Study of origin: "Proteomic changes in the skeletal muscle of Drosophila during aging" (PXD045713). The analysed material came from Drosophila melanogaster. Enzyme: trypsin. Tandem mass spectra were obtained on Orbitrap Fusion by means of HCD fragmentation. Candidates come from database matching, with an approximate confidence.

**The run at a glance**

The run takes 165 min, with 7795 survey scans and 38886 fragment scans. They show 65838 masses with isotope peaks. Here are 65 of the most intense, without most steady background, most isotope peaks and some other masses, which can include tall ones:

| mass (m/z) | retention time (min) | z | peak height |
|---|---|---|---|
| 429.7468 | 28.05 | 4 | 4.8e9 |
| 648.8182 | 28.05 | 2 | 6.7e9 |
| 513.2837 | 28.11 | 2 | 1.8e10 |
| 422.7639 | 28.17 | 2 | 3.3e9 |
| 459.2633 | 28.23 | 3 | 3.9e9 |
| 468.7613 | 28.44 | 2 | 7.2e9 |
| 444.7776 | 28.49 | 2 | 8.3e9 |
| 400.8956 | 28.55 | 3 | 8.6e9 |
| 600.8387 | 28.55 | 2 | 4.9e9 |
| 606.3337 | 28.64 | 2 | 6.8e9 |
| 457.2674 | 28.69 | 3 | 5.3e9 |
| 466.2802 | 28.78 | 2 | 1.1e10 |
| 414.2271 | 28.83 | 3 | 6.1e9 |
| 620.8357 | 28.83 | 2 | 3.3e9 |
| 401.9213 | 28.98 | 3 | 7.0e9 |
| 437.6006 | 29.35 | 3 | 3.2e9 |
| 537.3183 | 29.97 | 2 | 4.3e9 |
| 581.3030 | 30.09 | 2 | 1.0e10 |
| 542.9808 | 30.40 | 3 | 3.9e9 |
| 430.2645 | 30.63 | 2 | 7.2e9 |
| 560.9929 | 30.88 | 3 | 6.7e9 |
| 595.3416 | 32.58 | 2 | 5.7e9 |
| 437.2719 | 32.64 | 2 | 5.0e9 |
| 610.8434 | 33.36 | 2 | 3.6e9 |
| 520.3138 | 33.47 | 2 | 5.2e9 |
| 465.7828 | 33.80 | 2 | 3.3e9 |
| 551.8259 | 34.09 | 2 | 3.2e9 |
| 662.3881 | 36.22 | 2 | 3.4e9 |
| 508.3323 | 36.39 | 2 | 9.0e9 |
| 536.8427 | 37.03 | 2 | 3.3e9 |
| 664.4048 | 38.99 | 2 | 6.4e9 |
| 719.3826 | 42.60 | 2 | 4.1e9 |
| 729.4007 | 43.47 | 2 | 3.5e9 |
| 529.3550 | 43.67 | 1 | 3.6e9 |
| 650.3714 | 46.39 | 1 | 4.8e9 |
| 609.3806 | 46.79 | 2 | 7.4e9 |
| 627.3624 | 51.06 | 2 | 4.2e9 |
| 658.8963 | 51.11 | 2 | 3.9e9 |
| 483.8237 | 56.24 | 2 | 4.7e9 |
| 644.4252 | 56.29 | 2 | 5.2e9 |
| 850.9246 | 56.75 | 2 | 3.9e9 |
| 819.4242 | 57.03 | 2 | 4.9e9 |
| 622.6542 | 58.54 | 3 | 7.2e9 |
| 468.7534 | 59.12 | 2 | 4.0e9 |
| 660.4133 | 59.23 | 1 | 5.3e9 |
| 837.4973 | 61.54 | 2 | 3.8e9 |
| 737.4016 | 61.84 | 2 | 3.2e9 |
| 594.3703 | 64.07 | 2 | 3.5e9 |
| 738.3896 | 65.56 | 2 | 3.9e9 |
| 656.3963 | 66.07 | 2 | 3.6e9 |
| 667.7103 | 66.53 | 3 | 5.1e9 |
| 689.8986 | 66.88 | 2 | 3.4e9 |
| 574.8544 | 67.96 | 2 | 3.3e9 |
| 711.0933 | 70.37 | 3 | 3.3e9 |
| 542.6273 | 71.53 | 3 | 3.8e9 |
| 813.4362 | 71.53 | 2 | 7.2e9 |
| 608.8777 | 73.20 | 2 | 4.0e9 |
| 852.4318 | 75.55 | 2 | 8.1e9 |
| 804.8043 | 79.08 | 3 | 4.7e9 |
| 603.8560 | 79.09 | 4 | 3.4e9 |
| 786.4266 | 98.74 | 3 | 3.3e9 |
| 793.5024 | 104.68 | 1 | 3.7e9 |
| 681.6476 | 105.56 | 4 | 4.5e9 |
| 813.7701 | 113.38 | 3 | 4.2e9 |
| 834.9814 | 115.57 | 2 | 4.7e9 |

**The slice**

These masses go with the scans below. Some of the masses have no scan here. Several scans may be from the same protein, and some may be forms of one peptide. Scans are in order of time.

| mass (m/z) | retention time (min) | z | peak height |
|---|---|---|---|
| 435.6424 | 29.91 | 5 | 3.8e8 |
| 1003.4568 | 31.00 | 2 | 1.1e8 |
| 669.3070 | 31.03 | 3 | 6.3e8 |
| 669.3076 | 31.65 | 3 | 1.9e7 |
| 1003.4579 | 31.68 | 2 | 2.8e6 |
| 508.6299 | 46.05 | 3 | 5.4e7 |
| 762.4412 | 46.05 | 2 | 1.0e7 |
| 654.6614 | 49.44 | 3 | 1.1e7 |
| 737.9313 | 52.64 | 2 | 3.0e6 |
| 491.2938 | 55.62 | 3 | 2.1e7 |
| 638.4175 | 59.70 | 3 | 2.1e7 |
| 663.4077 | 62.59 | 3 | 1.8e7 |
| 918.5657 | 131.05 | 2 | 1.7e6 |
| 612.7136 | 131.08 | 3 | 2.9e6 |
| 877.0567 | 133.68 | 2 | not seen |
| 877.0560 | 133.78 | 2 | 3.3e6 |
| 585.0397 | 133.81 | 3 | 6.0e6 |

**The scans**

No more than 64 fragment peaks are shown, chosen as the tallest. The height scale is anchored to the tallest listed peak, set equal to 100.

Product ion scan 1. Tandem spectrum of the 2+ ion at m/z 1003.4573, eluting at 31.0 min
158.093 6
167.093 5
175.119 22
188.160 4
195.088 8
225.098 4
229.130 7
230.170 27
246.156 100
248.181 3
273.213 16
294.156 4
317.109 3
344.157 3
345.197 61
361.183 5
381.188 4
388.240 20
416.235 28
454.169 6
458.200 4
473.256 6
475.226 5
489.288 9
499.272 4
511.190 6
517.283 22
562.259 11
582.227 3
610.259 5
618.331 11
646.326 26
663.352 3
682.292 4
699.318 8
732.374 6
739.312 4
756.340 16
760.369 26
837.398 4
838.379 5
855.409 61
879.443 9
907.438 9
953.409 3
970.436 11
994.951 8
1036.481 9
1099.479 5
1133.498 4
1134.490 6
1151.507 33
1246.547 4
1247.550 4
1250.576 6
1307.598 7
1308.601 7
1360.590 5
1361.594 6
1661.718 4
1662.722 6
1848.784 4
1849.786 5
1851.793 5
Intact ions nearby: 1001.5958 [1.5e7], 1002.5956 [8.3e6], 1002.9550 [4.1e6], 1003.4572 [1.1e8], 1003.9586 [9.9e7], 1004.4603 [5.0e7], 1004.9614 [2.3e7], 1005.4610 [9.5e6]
Shortlist:
- [+229.1629]-DATENFEDVGHSNDAR 99%
From: Cytochrome b5 (Cyt-b5, Q9V4N3)
Annotated peaks:
- 158.093: y(1)-NH3
- 167.093: internal GH-CO
- 175.119: y(1)
- 195.088: internal GH
- 225.098: internal HS
- 229.130: y(2)-NH3
- 230.170: intact tag
- 246.156: y(2)
- 294.156: internal VGH
- 317.109: internal SND
- 344.157: y(3)-NH3
- 345.197: b(1)
- 361.183: y(3)
- 381.188: internal VGHS
- 388.240: a(2)
- 416.235: b(2)
- 454.169: internal HSND
- 458.200: y(4)-NH3
- 475.226: y(4)
- 489.288: a(3)
- 499.272: b(3)-H2O
- 517.283: b(3)
- 562.259: y(5)
- 618.331: a(4)
- 646.326: b(4)
- 682.292: y(6)-NH3
- 699.318: y(6)
- 732.374: a(5)
- 739.312: y(7)-NH3
- 756.340: y(7)
- 760.369: b(5)
- 837.398: y(8)-H2O
- 838.379: y(8)-NH3
- 855.409: y(8)
- 879.443: a(6)
- 907.438: b(6)
- 953.409: y(9)-NH3
- 970.436: y(9)
- 994.951: precursor-NH3 2+
- 1036.481: b(7)
- 1099.479: y(10)
- 1133.498: b(8)-H2O
- 1134.490: b(8)-NH3
- 1151.507: b(8)
- 1246.547: y(11)
- 1247.550: y(11) isotope
- 1250.576: b(9)
- 1307.598: b(10)
- 1308.601: b(10) isotope
- 1360.590: y(12)
- 1361.594: y(12) isotope
- 1661.718: y(15)
- 1662.722: y(15) isotope

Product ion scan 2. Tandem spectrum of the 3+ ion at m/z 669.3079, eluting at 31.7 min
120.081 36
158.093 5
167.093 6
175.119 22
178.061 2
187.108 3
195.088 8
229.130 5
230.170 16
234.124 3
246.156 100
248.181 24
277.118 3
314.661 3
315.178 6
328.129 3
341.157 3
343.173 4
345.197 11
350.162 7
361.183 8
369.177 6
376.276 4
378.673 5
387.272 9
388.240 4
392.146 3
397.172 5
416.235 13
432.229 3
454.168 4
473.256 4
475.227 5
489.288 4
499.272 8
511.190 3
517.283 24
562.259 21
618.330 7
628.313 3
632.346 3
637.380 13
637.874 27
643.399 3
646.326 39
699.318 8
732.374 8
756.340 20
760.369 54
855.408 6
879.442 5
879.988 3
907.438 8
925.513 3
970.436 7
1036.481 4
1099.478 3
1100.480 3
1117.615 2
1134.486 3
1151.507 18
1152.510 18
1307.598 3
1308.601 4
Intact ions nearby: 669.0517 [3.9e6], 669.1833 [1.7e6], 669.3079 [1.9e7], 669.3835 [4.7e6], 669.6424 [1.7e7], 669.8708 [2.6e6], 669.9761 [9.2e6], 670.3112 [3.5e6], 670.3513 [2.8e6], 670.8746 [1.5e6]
Same neutral mass as scan 1, at another charge. Recurring here: that scan's y(3), y(4), y(5), y(6), y(7), y(8), y(9) and y(10).
Shortlist:
- [+229.1629]-DATENFEDVGHSNDAR 99%
From: Cytochrome b5 (Cyt-b5, Q9V4N3)
Annotated peaks:
- 120.081: immonium F
- 158.093: y(1)-NH3
- 167.093: internal GH-CO
- 175.119: y(1)
- 195.088: internal GH
- 229.130: y(2)-NH3
- 230.170: intact tag
- 246.156: y(2)
- 277.118: internal FE
- 341.157: y(6)-H2O 2+
- 343.173: y(3)-H2O
- 345.197: b(1)
- 350.162: y(6) 2+
- 361.183: y(3)
- 378.673: y(7) 2+
- 388.240: a(2)
- 392.146: internal FED
- 416.235: b(2)
- 454.168: internal HSND
- 475.227: y(4)
- 489.288: a(3)
- 499.272: b(3)-H2O
- 517.283: b(3)
- 562.259: y(5)
- 618.330: a(4)
- 628.313: b(4)-H2O
- 646.326: b(4)
- 699.318: y(6)
- 732.374: a(5)
- 756.340: y(7)
- 760.369: b(5)
- 855.408: y(8)
- 879.442: a(6)
- 907.438: b(6)
- 970.436: y(9)
- 1036.481: b(7)
- 1099.478: y(10)
- 1100.480: y(10) isotope
- 1134.486: b(8)-NH3
- 1151.507: b(8)
- 1152.510: b(8) isotope
- 1307.598: b(10)
- 1308.601: b(10) isotope

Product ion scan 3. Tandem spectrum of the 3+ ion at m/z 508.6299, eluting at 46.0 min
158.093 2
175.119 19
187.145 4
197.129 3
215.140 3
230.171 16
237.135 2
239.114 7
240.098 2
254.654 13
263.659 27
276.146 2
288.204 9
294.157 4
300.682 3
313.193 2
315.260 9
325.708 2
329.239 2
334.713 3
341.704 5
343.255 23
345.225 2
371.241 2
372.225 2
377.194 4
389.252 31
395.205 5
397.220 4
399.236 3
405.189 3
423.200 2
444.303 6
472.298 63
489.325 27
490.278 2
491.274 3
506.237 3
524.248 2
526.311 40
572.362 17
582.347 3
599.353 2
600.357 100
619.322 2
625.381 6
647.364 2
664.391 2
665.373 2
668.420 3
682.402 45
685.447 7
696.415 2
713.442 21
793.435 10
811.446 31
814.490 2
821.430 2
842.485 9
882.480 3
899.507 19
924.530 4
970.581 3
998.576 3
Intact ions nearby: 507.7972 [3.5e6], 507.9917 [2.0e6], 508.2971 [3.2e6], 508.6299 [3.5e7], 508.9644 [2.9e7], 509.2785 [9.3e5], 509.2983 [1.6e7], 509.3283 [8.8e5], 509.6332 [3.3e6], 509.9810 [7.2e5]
Shortlist:
- [+229.1629]-IEQIEGVHTIR 99%
From: NF-kappa-B essential modulator (key, Q9GYV5)
Annotated peaks:
- 158.093: y(1)-NH3
- 175.119: y(1)
- 187.145: internal TI-CO
- 197.129: internal TI-H2O
- 215.140: internal TI
- 230.171: intact tag
- 237.135: internal VH
- 239.114: internal HT
- 254.654: y(4)-H2O 2+
- 263.659: y(4) 2+
- 288.204: y(2)
- 294.157: internal GVH
- 313.193: y(5) 2+
- 315.260: a(1)
- 341.704: y(6) 2+
- 343.255: b(1)
- 371.241: y(3)-H2O
- 372.225: y(3)-NH3
- 389.252: y(3)
- 395.205: internal GVHT
- 397.220: y(7)-H2O 2+
- 423.200: internal EGVH
- 444.303: a(2)
- 472.298: b(2)
- 526.311: y(4)
- 572.362: a(3)
- 582.347: b(3)-H2O
- 600.357: b(3)
- 625.381: y(5)
- 664.391: y(6)-H2O
- 665.373: y(6)-NH3
- 682.402: y(6)
- 685.447: a(4)
- 696.415: b(4)-NH3
- 713.442: b(4)
- 793.435: y(7)-H2O
- 811.446: y(7)
- 814.490: a(5)
- 842.485: b(5)
- 882.480: b(6)-NH3
- 899.507: b(6)
- 924.530: y(8)
- 970.581: a(7)
- 998.576: b(7)

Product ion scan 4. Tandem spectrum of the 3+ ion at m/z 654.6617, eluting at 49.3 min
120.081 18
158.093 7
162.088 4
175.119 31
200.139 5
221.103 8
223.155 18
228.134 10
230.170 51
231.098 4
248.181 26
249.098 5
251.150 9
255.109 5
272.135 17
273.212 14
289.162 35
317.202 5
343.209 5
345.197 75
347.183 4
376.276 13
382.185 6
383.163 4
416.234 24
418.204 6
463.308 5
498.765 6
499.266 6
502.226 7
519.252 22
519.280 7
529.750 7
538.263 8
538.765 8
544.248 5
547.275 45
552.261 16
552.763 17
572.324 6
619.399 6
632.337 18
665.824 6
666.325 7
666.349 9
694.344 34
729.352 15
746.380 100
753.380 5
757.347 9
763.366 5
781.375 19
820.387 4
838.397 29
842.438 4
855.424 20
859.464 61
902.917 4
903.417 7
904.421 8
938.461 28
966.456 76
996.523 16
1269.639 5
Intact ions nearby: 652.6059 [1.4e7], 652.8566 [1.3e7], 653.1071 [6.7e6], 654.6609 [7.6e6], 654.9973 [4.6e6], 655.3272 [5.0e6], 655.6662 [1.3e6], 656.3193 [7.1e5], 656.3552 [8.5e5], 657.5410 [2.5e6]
Shortlist:
- [+229.1629]-DAMFSGQHINITENR 99%
From: Glucose-6-phosphate isomerase (Pgi, P52029)
Annotated peaks:
- 120.081: immonium F
- 158.093: y(1)-NH3
- 175.119: y(1)
- 200.139: internal IN-CO
- 223.155: internal HI-CO
- 228.134: internal IN
- 230.170: intact tag
- 231.098: internal TE
- 251.150: internal HI
- 272.135: y(2)-NH3
- 289.162: y(2)
- 317.202: a(1)
- 345.197: b(1)
- 416.234: b(2)
- 418.204: y(3)
- 498.765: y(8) 2+
- 499.266: y(8) 2+ isotope
- 502.226: y(4)-NH3
- 519.252: y(4)
- 519.280: a(3)
- 547.275: b(3)
- 552.261: b(8) 2+
- 552.763: b(8) 2+ isotope
- 632.337: y(5)
- 665.824: b(10) 2+
- 666.325: b(10) 2+ isotope
- 666.349: a(4)
- 694.344: b(4)
- 729.352: y(6)-NH3
- 746.380: y(6)
- 753.380: a(5)
- 763.366: b(5)-H2O
- 781.375: b(5)
- 820.387: b(6)-H2O
- 838.397: b(6)
- 842.438: y(7)-NH3
- 859.464: y(7)
- 938.461: a(7)
- 966.456: b(7)
- 996.523: y(8)

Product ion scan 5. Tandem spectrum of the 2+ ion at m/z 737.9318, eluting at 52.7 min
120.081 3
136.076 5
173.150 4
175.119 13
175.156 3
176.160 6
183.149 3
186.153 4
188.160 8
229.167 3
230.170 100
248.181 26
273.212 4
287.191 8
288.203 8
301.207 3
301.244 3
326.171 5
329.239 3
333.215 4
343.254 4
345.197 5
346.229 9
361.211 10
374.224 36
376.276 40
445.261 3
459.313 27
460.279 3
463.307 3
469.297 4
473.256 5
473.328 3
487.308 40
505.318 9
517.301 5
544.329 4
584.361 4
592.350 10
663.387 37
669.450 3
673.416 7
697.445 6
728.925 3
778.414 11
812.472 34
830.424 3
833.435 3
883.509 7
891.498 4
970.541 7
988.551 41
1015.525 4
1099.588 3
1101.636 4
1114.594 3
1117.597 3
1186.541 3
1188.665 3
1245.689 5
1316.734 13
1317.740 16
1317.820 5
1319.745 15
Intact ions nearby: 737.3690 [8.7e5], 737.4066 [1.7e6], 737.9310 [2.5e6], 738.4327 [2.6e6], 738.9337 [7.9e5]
Shortlist:
- [+229.1629]-GSLPLDASEK[+229.1629] 99%
From: High affinity cAMP-specific and IBMX-insensitive 3',5'-cyclic phosphodiesterase 8 (Pde8, Q6NNF2)
Annotated peaks:
- 230.170: intact tag
- 287.191: b(1)
- 326.171: internal PLD
- 346.229: a(2)
- 374.224: b(2)
- 376.276: y(1)
- 459.313: a(3)
- 469.297: b(3)-H2O
- 487.308: b(3)
- 505.318: y(2)
- 584.361: b(4)
- 592.350: y(3)
- 663.387: y(4)
- 669.450: a(5)
- 697.445: b(5)
- 728.925: precursor-H2O 2+
- 778.414: y(5)
- 812.472: b(6)
- 883.509: b(7)
- 891.498: y(6)
- 970.541: b(8)
- 988.551: y(7)
- 1099.588: b(9)
- 1101.636: y(8)
- 1188.665: y(9)

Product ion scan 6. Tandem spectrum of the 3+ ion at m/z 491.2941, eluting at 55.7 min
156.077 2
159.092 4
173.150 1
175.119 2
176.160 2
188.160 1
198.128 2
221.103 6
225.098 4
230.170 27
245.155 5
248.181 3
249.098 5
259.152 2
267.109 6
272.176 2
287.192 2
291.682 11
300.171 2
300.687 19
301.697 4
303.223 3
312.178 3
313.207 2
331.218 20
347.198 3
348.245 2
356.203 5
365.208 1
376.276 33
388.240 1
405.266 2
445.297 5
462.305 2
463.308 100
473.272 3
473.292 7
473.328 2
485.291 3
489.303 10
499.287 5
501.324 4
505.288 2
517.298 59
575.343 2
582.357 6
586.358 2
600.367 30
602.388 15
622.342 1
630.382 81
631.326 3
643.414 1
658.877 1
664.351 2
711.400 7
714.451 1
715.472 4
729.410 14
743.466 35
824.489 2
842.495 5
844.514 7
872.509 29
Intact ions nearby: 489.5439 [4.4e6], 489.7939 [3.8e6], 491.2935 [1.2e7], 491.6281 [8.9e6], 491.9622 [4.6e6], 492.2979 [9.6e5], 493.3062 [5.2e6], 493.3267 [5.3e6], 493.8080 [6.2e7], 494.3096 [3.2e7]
Shortlist:
- [+229.1629]-TWLLEHSK[+229.1629] 99%
From: Glucose-6-phosphate isomerase (Pgi, P52029)
Annotated peaks:
- 159.092: immonium W
- 225.098: internal HS
- 230.170: intact tag
- 249.098: internal EH-H2O
- 267.109: internal EH
- 272.176: internal WL-CO
- 291.682: y(3)-H2O 2+
- 300.171: internal WL
- 300.687: y(3) 2+
- 303.223: a(1)
- 331.218: b(1)
- 356.203: y(4)-H2O 2+
- 365.208: y(4) 2+
- 376.276: y(1)
- 445.297: y(2)-H2O
- 463.308: y(2)
- 485.291: precursor-H2O 3+
- 489.303: a(2)
- 499.287: b(2)-H2O
- 505.288: b(6) 2+
- 517.298: b(2)
- 582.357: y(3)-H2O
- 600.367: y(3)
- 602.388: a(3)
- 630.382: b(3)
- 711.400: y(4)-H2O
- 715.472: a(4)
- 729.410: y(4)
- 743.466: b(4)
- 824.489: y(5)-H2O
- 842.495: y(5)
- 844.514: a(5)
- 872.509: b(5)

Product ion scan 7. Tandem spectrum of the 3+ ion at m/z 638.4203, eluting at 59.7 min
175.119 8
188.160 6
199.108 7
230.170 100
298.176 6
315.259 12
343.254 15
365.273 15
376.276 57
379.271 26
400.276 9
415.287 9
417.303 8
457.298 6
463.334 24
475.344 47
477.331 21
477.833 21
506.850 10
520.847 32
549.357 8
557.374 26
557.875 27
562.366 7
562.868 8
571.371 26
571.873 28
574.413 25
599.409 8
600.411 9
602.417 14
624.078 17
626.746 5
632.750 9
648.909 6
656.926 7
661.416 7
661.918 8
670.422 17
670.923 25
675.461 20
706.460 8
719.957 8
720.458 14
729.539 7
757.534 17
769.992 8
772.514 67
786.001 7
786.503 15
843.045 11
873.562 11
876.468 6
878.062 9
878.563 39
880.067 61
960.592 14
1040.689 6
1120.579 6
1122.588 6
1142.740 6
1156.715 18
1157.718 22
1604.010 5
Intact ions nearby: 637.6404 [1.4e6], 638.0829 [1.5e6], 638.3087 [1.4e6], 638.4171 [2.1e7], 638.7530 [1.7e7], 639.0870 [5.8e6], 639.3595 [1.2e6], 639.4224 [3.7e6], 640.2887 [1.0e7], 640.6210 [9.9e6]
Shortlist:
- [+229.1629]-LGK[+229.1629]PVSTPTVVK[+229.1629] 99%
From: Protein 4.1 homolog (cora, Q9V8R9)
Annotated peaks:
- 199.108: internal TP
- 230.170: intact tag
- 298.176: internal PTV
- 315.259: a(1)
- 343.254: b(1)
- 376.276: y(1)
- 379.271: b(3) 2+
- 400.276: b(2)
- 415.287: internal GK[+229.1629]
- 475.344: y(2)
- 477.331: b(5) 2+
- 477.833: b(5) 2+ isotope
- 520.847: b(6) 2+
- 562.366: b(7)-H2O 2+
- 562.868: b(7)-H2O 2+ isotope
- 571.371: b(7) 2+
- 571.873: b(7) 2+ isotope
- 574.413: y(3)
- 661.416: b(9)-H2O 2+
- 661.918: b(9)-H2O 2+ isotope
- 670.422: b(9) 2+
- 670.923: b(9) 2+ isotope
- 675.461: y(4)
- 719.957: b(10) 2+
- 720.458: b(10) 2+ isotope
- 729.539: a(3)
- 757.534: b(3)
- 772.514: y(5)
- 786.001: y(11) 2+
- 873.562: y(6)
- 960.592: y(7)
- 1040.689: b(6)
- 1156.715: y(9)
- 1157.718: y(9) isotope

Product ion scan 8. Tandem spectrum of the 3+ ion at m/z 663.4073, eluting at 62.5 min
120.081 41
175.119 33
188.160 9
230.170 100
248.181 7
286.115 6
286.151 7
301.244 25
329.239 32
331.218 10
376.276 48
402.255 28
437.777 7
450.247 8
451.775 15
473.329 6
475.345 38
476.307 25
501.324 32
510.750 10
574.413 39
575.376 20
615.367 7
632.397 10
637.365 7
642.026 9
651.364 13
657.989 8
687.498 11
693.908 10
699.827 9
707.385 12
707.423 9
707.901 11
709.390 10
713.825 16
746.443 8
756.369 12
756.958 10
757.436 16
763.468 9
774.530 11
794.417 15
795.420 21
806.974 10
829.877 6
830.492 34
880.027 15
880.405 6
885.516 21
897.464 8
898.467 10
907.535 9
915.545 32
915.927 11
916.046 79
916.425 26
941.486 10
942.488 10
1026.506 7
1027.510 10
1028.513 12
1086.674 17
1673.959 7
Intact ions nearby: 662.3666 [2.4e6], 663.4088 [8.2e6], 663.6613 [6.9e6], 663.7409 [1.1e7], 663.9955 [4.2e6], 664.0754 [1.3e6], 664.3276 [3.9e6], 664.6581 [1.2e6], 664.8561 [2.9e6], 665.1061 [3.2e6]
Shortlist:
- [+229.1629]-VFVGNRPTNSIVVK[+229.1629] 99%
From: Glucose-6-phosphate isomerase (Pgi, P52029)
Annotated peaks:
- 120.081: immonium F
- 230.170: intact tag
- 301.244: a(1)
- 329.239: b(1)
- 376.276: y(1)
- 451.775: b(6) 2+
- 475.345: y(2)
- 476.307: b(2)
- 574.413: y(3)
- 575.376: b(3)
- 632.397: b(4)
- 651.364: b(10) 2+
- 687.498: y(4)
- 707.423: y(11) 2+
- 707.901: b(11) 2+
- 746.443: b(5)
- 756.958: y(12) 2+
- 757.436: b(12) 2+
- 774.530: y(5)
- 806.974: b(13) 2+
- 830.492: y(13) 2+
- 885.516: b(6)-NH3
- 1086.674: y(8)

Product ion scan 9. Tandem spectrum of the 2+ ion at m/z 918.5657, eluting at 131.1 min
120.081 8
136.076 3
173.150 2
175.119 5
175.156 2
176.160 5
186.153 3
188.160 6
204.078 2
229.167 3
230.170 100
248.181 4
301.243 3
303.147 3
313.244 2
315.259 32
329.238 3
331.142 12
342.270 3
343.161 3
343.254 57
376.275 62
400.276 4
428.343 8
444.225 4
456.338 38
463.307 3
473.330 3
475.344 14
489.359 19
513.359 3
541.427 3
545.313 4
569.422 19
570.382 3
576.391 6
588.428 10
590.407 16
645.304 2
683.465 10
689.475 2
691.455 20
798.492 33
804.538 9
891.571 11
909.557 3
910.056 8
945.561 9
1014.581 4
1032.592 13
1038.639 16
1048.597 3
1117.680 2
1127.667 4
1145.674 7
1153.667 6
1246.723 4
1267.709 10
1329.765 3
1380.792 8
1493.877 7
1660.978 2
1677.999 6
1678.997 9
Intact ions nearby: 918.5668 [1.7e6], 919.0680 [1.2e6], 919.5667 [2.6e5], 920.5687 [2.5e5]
Shortlist:
- [+229.1629]-IILNDFSLTTLK[+229.1629] 99%
From: RNA-directed DNA polymerase (ORF, Q94885)
Annotated peaks:
- 120.081: immonium F
- 230.170: intact tag
- 315.259: a(1)
- 343.161: internal LND
- 343.254: b(1)
- 376.275: y(1)
- 428.343: a(2)
- 456.338: b(2)
- 489.359: y(2)
- 541.427: a(3)
- 569.422: b(3)
- 590.407: y(3)
- 683.465: b(4)
- 691.455: y(4)
- 798.492: b(5)
- 804.538: y(5)
- 891.571: y(6)
- 909.557: precursor-H2O 2+
- 910.056: precursor-NH3 2+
- 945.561: b(6)
- 1014.581: b(7)-H2O
- 1032.592: b(7)
- 1038.639: y(7)
- 1117.680: a(8)
- 1127.667: b(8)-H2O
- 1145.674: b(8)
- 1153.667: y(8)
- 1246.723: b(9)
- 1267.709: y(9)
- 1329.765: b(10)-H2O
- 1380.792: y(10)
- 1493.877: y(11)

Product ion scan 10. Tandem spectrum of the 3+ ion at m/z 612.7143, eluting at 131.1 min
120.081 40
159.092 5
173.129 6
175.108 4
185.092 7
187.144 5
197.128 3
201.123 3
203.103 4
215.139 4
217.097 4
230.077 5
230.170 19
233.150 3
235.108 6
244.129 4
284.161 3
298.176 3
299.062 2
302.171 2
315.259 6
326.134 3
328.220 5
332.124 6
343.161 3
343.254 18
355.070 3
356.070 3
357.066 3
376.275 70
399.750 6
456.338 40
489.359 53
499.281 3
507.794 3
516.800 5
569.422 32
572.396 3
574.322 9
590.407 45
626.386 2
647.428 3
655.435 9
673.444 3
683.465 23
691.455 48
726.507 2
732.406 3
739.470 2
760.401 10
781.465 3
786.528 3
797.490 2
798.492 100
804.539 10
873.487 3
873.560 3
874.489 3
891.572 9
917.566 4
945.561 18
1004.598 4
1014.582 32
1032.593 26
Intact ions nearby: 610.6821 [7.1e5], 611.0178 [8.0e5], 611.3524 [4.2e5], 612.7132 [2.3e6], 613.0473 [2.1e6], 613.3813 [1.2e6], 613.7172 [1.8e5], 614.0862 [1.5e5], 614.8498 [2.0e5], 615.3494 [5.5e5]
The same neutral mass as scan 9, at another charge and at about the same time. Recurring here: scan 9's b(6), b(7), y(1), y(2), y(3), y(4), y(5) and y(6).
Shortlist:
- [+229.1629]-IILNDFSLTTLK[+229.1629] 99%
From: RNA-directed DNA polymerase (ORF, Q94885)
Annotated peaks:
- 120.081: immonium F
- 173.129: internal SL-CO
- 175.108: internal TT-CO
- 185.092: internal TT-H2O
- 187.144: internal LT-CO
- 197.128: internal LT-H2O
- 201.123: internal SL
- 203.103: internal TT
- 215.139: internal LT
- 217.097: internal FS-H2O
- 230.077: internal ND
- 230.170: intact tag
- 235.108: internal FS
- 284.161: internal SLT-H2O
- 302.171: internal SLT
- 315.259: a(1)
- 343.161: internal LND
- 343.254: b(1)
- 376.275: y(1)
- 456.338: b(2)
- 489.359: y(2)
- 569.422: b(3)
- 572.396: y(3)-H2O
- 590.407: y(3)
- 673.444: y(4)-H2O
- 683.465: b(4)
- 691.455: y(4)
- 781.465: b(5)-NH3
- 786.528: y(5)-H2O
- 798.492: b(5)
- 804.539: y(5)
- 873.560: y(6)-H2O
- 891.572: y(6)
- 917.566: a(6)
- 945.561: b(6)
- 1004.598: a(7)
- 1014.582: b(7)-H2O
- 1032.593: b(7)

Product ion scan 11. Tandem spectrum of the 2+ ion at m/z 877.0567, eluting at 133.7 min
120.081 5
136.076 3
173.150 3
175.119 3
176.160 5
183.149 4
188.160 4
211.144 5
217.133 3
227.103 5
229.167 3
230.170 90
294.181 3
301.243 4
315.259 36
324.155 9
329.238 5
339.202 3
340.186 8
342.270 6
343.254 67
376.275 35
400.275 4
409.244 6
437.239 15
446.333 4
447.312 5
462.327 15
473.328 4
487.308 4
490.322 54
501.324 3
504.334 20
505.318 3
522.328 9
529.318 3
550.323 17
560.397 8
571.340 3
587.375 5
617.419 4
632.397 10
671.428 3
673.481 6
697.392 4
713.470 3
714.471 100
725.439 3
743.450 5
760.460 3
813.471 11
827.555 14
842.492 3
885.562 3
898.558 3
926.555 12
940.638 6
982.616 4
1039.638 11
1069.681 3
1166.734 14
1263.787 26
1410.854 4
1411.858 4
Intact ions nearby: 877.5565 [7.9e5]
Shortlist:
- [+229.1629]-IFPPELLPIQK[+229.1629] 99%
From: MIP12368p (CG10260-RB, C5WLQ6)
Annotated peaks:
- 120.081: immonium F
- 183.149: internal LP-CO
- 211.144: internal LP
- 227.103: internal PE
- 230.170: intact tag
- 315.259: a(1)
- 324.155: internal PPE
- 339.202: internal PIQ
- 340.186: internal PEL
- 343.254: b(1)
- 376.275: y(1)
- 437.239: internal PPEL
- 462.327: a(2)
- 487.308: y(2)-NH3
- 490.322: b(2)
- 504.334: y(2)
- 550.323: internal PPELL
- 587.375: b(3)
- 617.419: y(3)
- 632.397: y(9) 2+
- 714.471: y(4)
- 813.471: b(5)
- 827.555: y(5)
- 898.558: a(6)
- 926.555: b(6)
- 940.638: y(6)
- 1039.638: b(7)
- 1069.681: y(7)
- 1166.734: y(8)
- 1263.787: y(9)
- 1410.854: y(10)
- 1411.858: y(10) isotope

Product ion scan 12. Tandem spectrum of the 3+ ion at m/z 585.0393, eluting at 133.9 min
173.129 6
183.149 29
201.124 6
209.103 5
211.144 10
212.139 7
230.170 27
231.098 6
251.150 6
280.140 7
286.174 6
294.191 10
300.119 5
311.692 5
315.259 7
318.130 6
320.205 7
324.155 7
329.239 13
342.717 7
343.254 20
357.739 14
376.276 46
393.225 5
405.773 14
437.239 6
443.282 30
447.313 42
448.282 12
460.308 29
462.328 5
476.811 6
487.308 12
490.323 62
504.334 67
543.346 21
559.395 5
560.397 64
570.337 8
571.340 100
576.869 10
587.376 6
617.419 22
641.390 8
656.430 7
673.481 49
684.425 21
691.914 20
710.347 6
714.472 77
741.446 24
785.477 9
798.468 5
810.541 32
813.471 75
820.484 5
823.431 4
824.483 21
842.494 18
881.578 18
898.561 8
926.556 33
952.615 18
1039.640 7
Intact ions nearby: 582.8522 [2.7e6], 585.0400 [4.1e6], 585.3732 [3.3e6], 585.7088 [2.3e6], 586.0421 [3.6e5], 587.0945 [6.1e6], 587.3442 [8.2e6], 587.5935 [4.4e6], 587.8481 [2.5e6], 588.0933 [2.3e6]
The same neutral mass as scan 11, at another charge and at about the same time. Recurring here: that scan's b(3), b(5), b(6), b(7), y(1), y(2), y(3) and y(4).
Shortlist:
- [+229.1629]-IFPPELLPIQK[+229.1629] 99%
From: MIP12368p (CG10260-RB, C5WLQ6)
Annotated peaks:
- 183.149: internal LP-CO
- 211.144: internal LP
- 230.170: intact tag
- 315.259: a(1)
- 324.155: internal PPE
- 343.254: b(1)
- 357.739: y(4) 2+
- 376.276: y(1)
- 437.239: internal PPEL
- 462.328: a(2)
- 487.308: y(2)-NH3
- 490.323: b(2)
- 504.334: y(2)
- 587.376: b(3)
- 617.419: y(3)
- 656.430: a(4)
- 684.425: b(4)
- 714.472: y(4)
- 785.477: a(5)
- 813.471: b(5)
- 898.561: a(6)
- 926.556: b(6)
- 1039.640: b(7)

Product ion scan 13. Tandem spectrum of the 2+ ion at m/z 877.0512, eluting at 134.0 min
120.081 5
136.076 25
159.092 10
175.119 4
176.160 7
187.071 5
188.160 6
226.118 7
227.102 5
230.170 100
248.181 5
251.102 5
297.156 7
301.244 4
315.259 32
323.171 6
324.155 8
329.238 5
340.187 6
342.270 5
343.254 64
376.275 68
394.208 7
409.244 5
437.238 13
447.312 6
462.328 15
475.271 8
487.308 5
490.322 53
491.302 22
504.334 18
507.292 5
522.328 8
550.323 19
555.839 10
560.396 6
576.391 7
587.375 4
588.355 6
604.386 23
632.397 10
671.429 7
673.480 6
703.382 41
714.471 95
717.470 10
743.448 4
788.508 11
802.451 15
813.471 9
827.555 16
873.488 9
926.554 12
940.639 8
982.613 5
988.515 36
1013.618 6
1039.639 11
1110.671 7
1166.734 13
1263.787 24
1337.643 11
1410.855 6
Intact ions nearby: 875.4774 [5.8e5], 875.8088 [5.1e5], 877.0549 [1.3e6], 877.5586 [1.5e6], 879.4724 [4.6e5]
Same neutral mass as scan 12, in a different charge state and at about the same time. Recurring here: scan 12's b(2), b(3), b(5), b(6), b(7), y(1), y(2) and y(4).
Shortlist:
- [+229.1629]-IFPPELLPIQK[+229.1629] 90%
From: MIP12368p (CG10260-RB, C5WLQ6)
Annotated peaks:
- 120.081: immonium F
- 227.102: internal PE
- 230.170: intact tag
- 315.259: a(1)
- 324.155: internal PPE
- 340.187: internal PEL
- 343.254: b(1)
- 376.275: y(1)
- 437.238: internal PPEL
- 462.328: a(2)
- 487.308: y(2)-NH3
- 490.322: b(2)
- 504.334: y(2)
- 550.323: internal PPELL
- 587.375: b(3)
- 632.397: y(9) 2+
- 714.471: y(4)
- 813.471: b(5)
- 827.555: y(5)
- 926.554: b(6)
- 940.639: y(6)
- 1039.639: b(7)
- 1166.734: y(8)
- 1263.787: y(9)
- 1410.855: y(10)

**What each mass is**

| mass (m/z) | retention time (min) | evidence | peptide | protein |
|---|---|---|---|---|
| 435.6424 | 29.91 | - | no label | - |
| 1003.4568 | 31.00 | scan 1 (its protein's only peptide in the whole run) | [+229.1629]-DATENFEDVGHSNDAR | Cyt-b5 (rests on one peptide) |
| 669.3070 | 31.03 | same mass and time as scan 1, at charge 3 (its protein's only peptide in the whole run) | [+229.1629]-DATENFEDVGHSNDAR | Cyt-b5 (rests on one peptide) |
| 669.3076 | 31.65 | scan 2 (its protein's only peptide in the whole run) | [+229.1629]-DATENFEDVGHSNDAR | Cyt-b5 (rests on one peptide) |
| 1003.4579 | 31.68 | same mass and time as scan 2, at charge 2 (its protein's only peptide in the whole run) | [+229.1629]-DATENFEDVGHSNDAR | Cyt-b5 (rests on one peptide) |
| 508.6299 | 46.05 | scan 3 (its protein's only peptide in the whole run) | [+229.1629]-IEQIEGVHTIR | key (rests on one peptide) |
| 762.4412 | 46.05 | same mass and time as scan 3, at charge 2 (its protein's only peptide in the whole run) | [+229.1629]-IEQIEGVHTIR | key (rests on one peptide) |
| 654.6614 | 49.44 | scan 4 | [+229.1629]-DAMFSGQHINITENR | Pgi |
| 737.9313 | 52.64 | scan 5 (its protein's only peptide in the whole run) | [+229.1629]-GSLPLDASEK[+229.1629] | Pde8 (rests on one peptide) |
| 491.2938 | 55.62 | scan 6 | [+229.1629]-TWLLEHSK[+229.1629] | Pgi |
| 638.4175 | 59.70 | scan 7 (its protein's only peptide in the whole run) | [+229.1629]-LGK[+229.1629]PVSTPTVVK[+229.1629] | cora (rests on one peptide) |
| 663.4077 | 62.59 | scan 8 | [+229.1629]-VFVGNRPTNSIVVK[+229.1629] | Pgi |
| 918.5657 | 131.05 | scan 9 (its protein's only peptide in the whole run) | [+229.1629]-IILNDFSLTTLK[+229.1629] | ORF (rests on one peptide) |
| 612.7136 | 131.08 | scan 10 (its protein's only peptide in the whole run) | [+229.1629]-IILNDFSLTTLK[+229.1629] | ORF (rests on one peptide) |
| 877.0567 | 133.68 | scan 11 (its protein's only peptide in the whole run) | [+229.1629]-IFPPELLPIQK[+229.1629] | MIP12368p (C5WLQ6) (rests on one peptide) |
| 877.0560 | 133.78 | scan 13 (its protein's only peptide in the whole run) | [+229.1629]-IFPPELLPIQK[+229.1629] | MIP12368p (C5WLQ6) (rests on one peptide) |
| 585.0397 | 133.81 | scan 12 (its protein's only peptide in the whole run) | [+229.1629]-IFPPELLPIQK[+229.1629] | MIP12368p (C5WLQ6) (rests on one peptide) |

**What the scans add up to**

- Scans 4, 6 and 8: 3 peptides of Glucose-6-phosphate isomerase (Pgi, P52029). These scans cover residues 87-101, 231-238 and 471-484 of its 558 residues.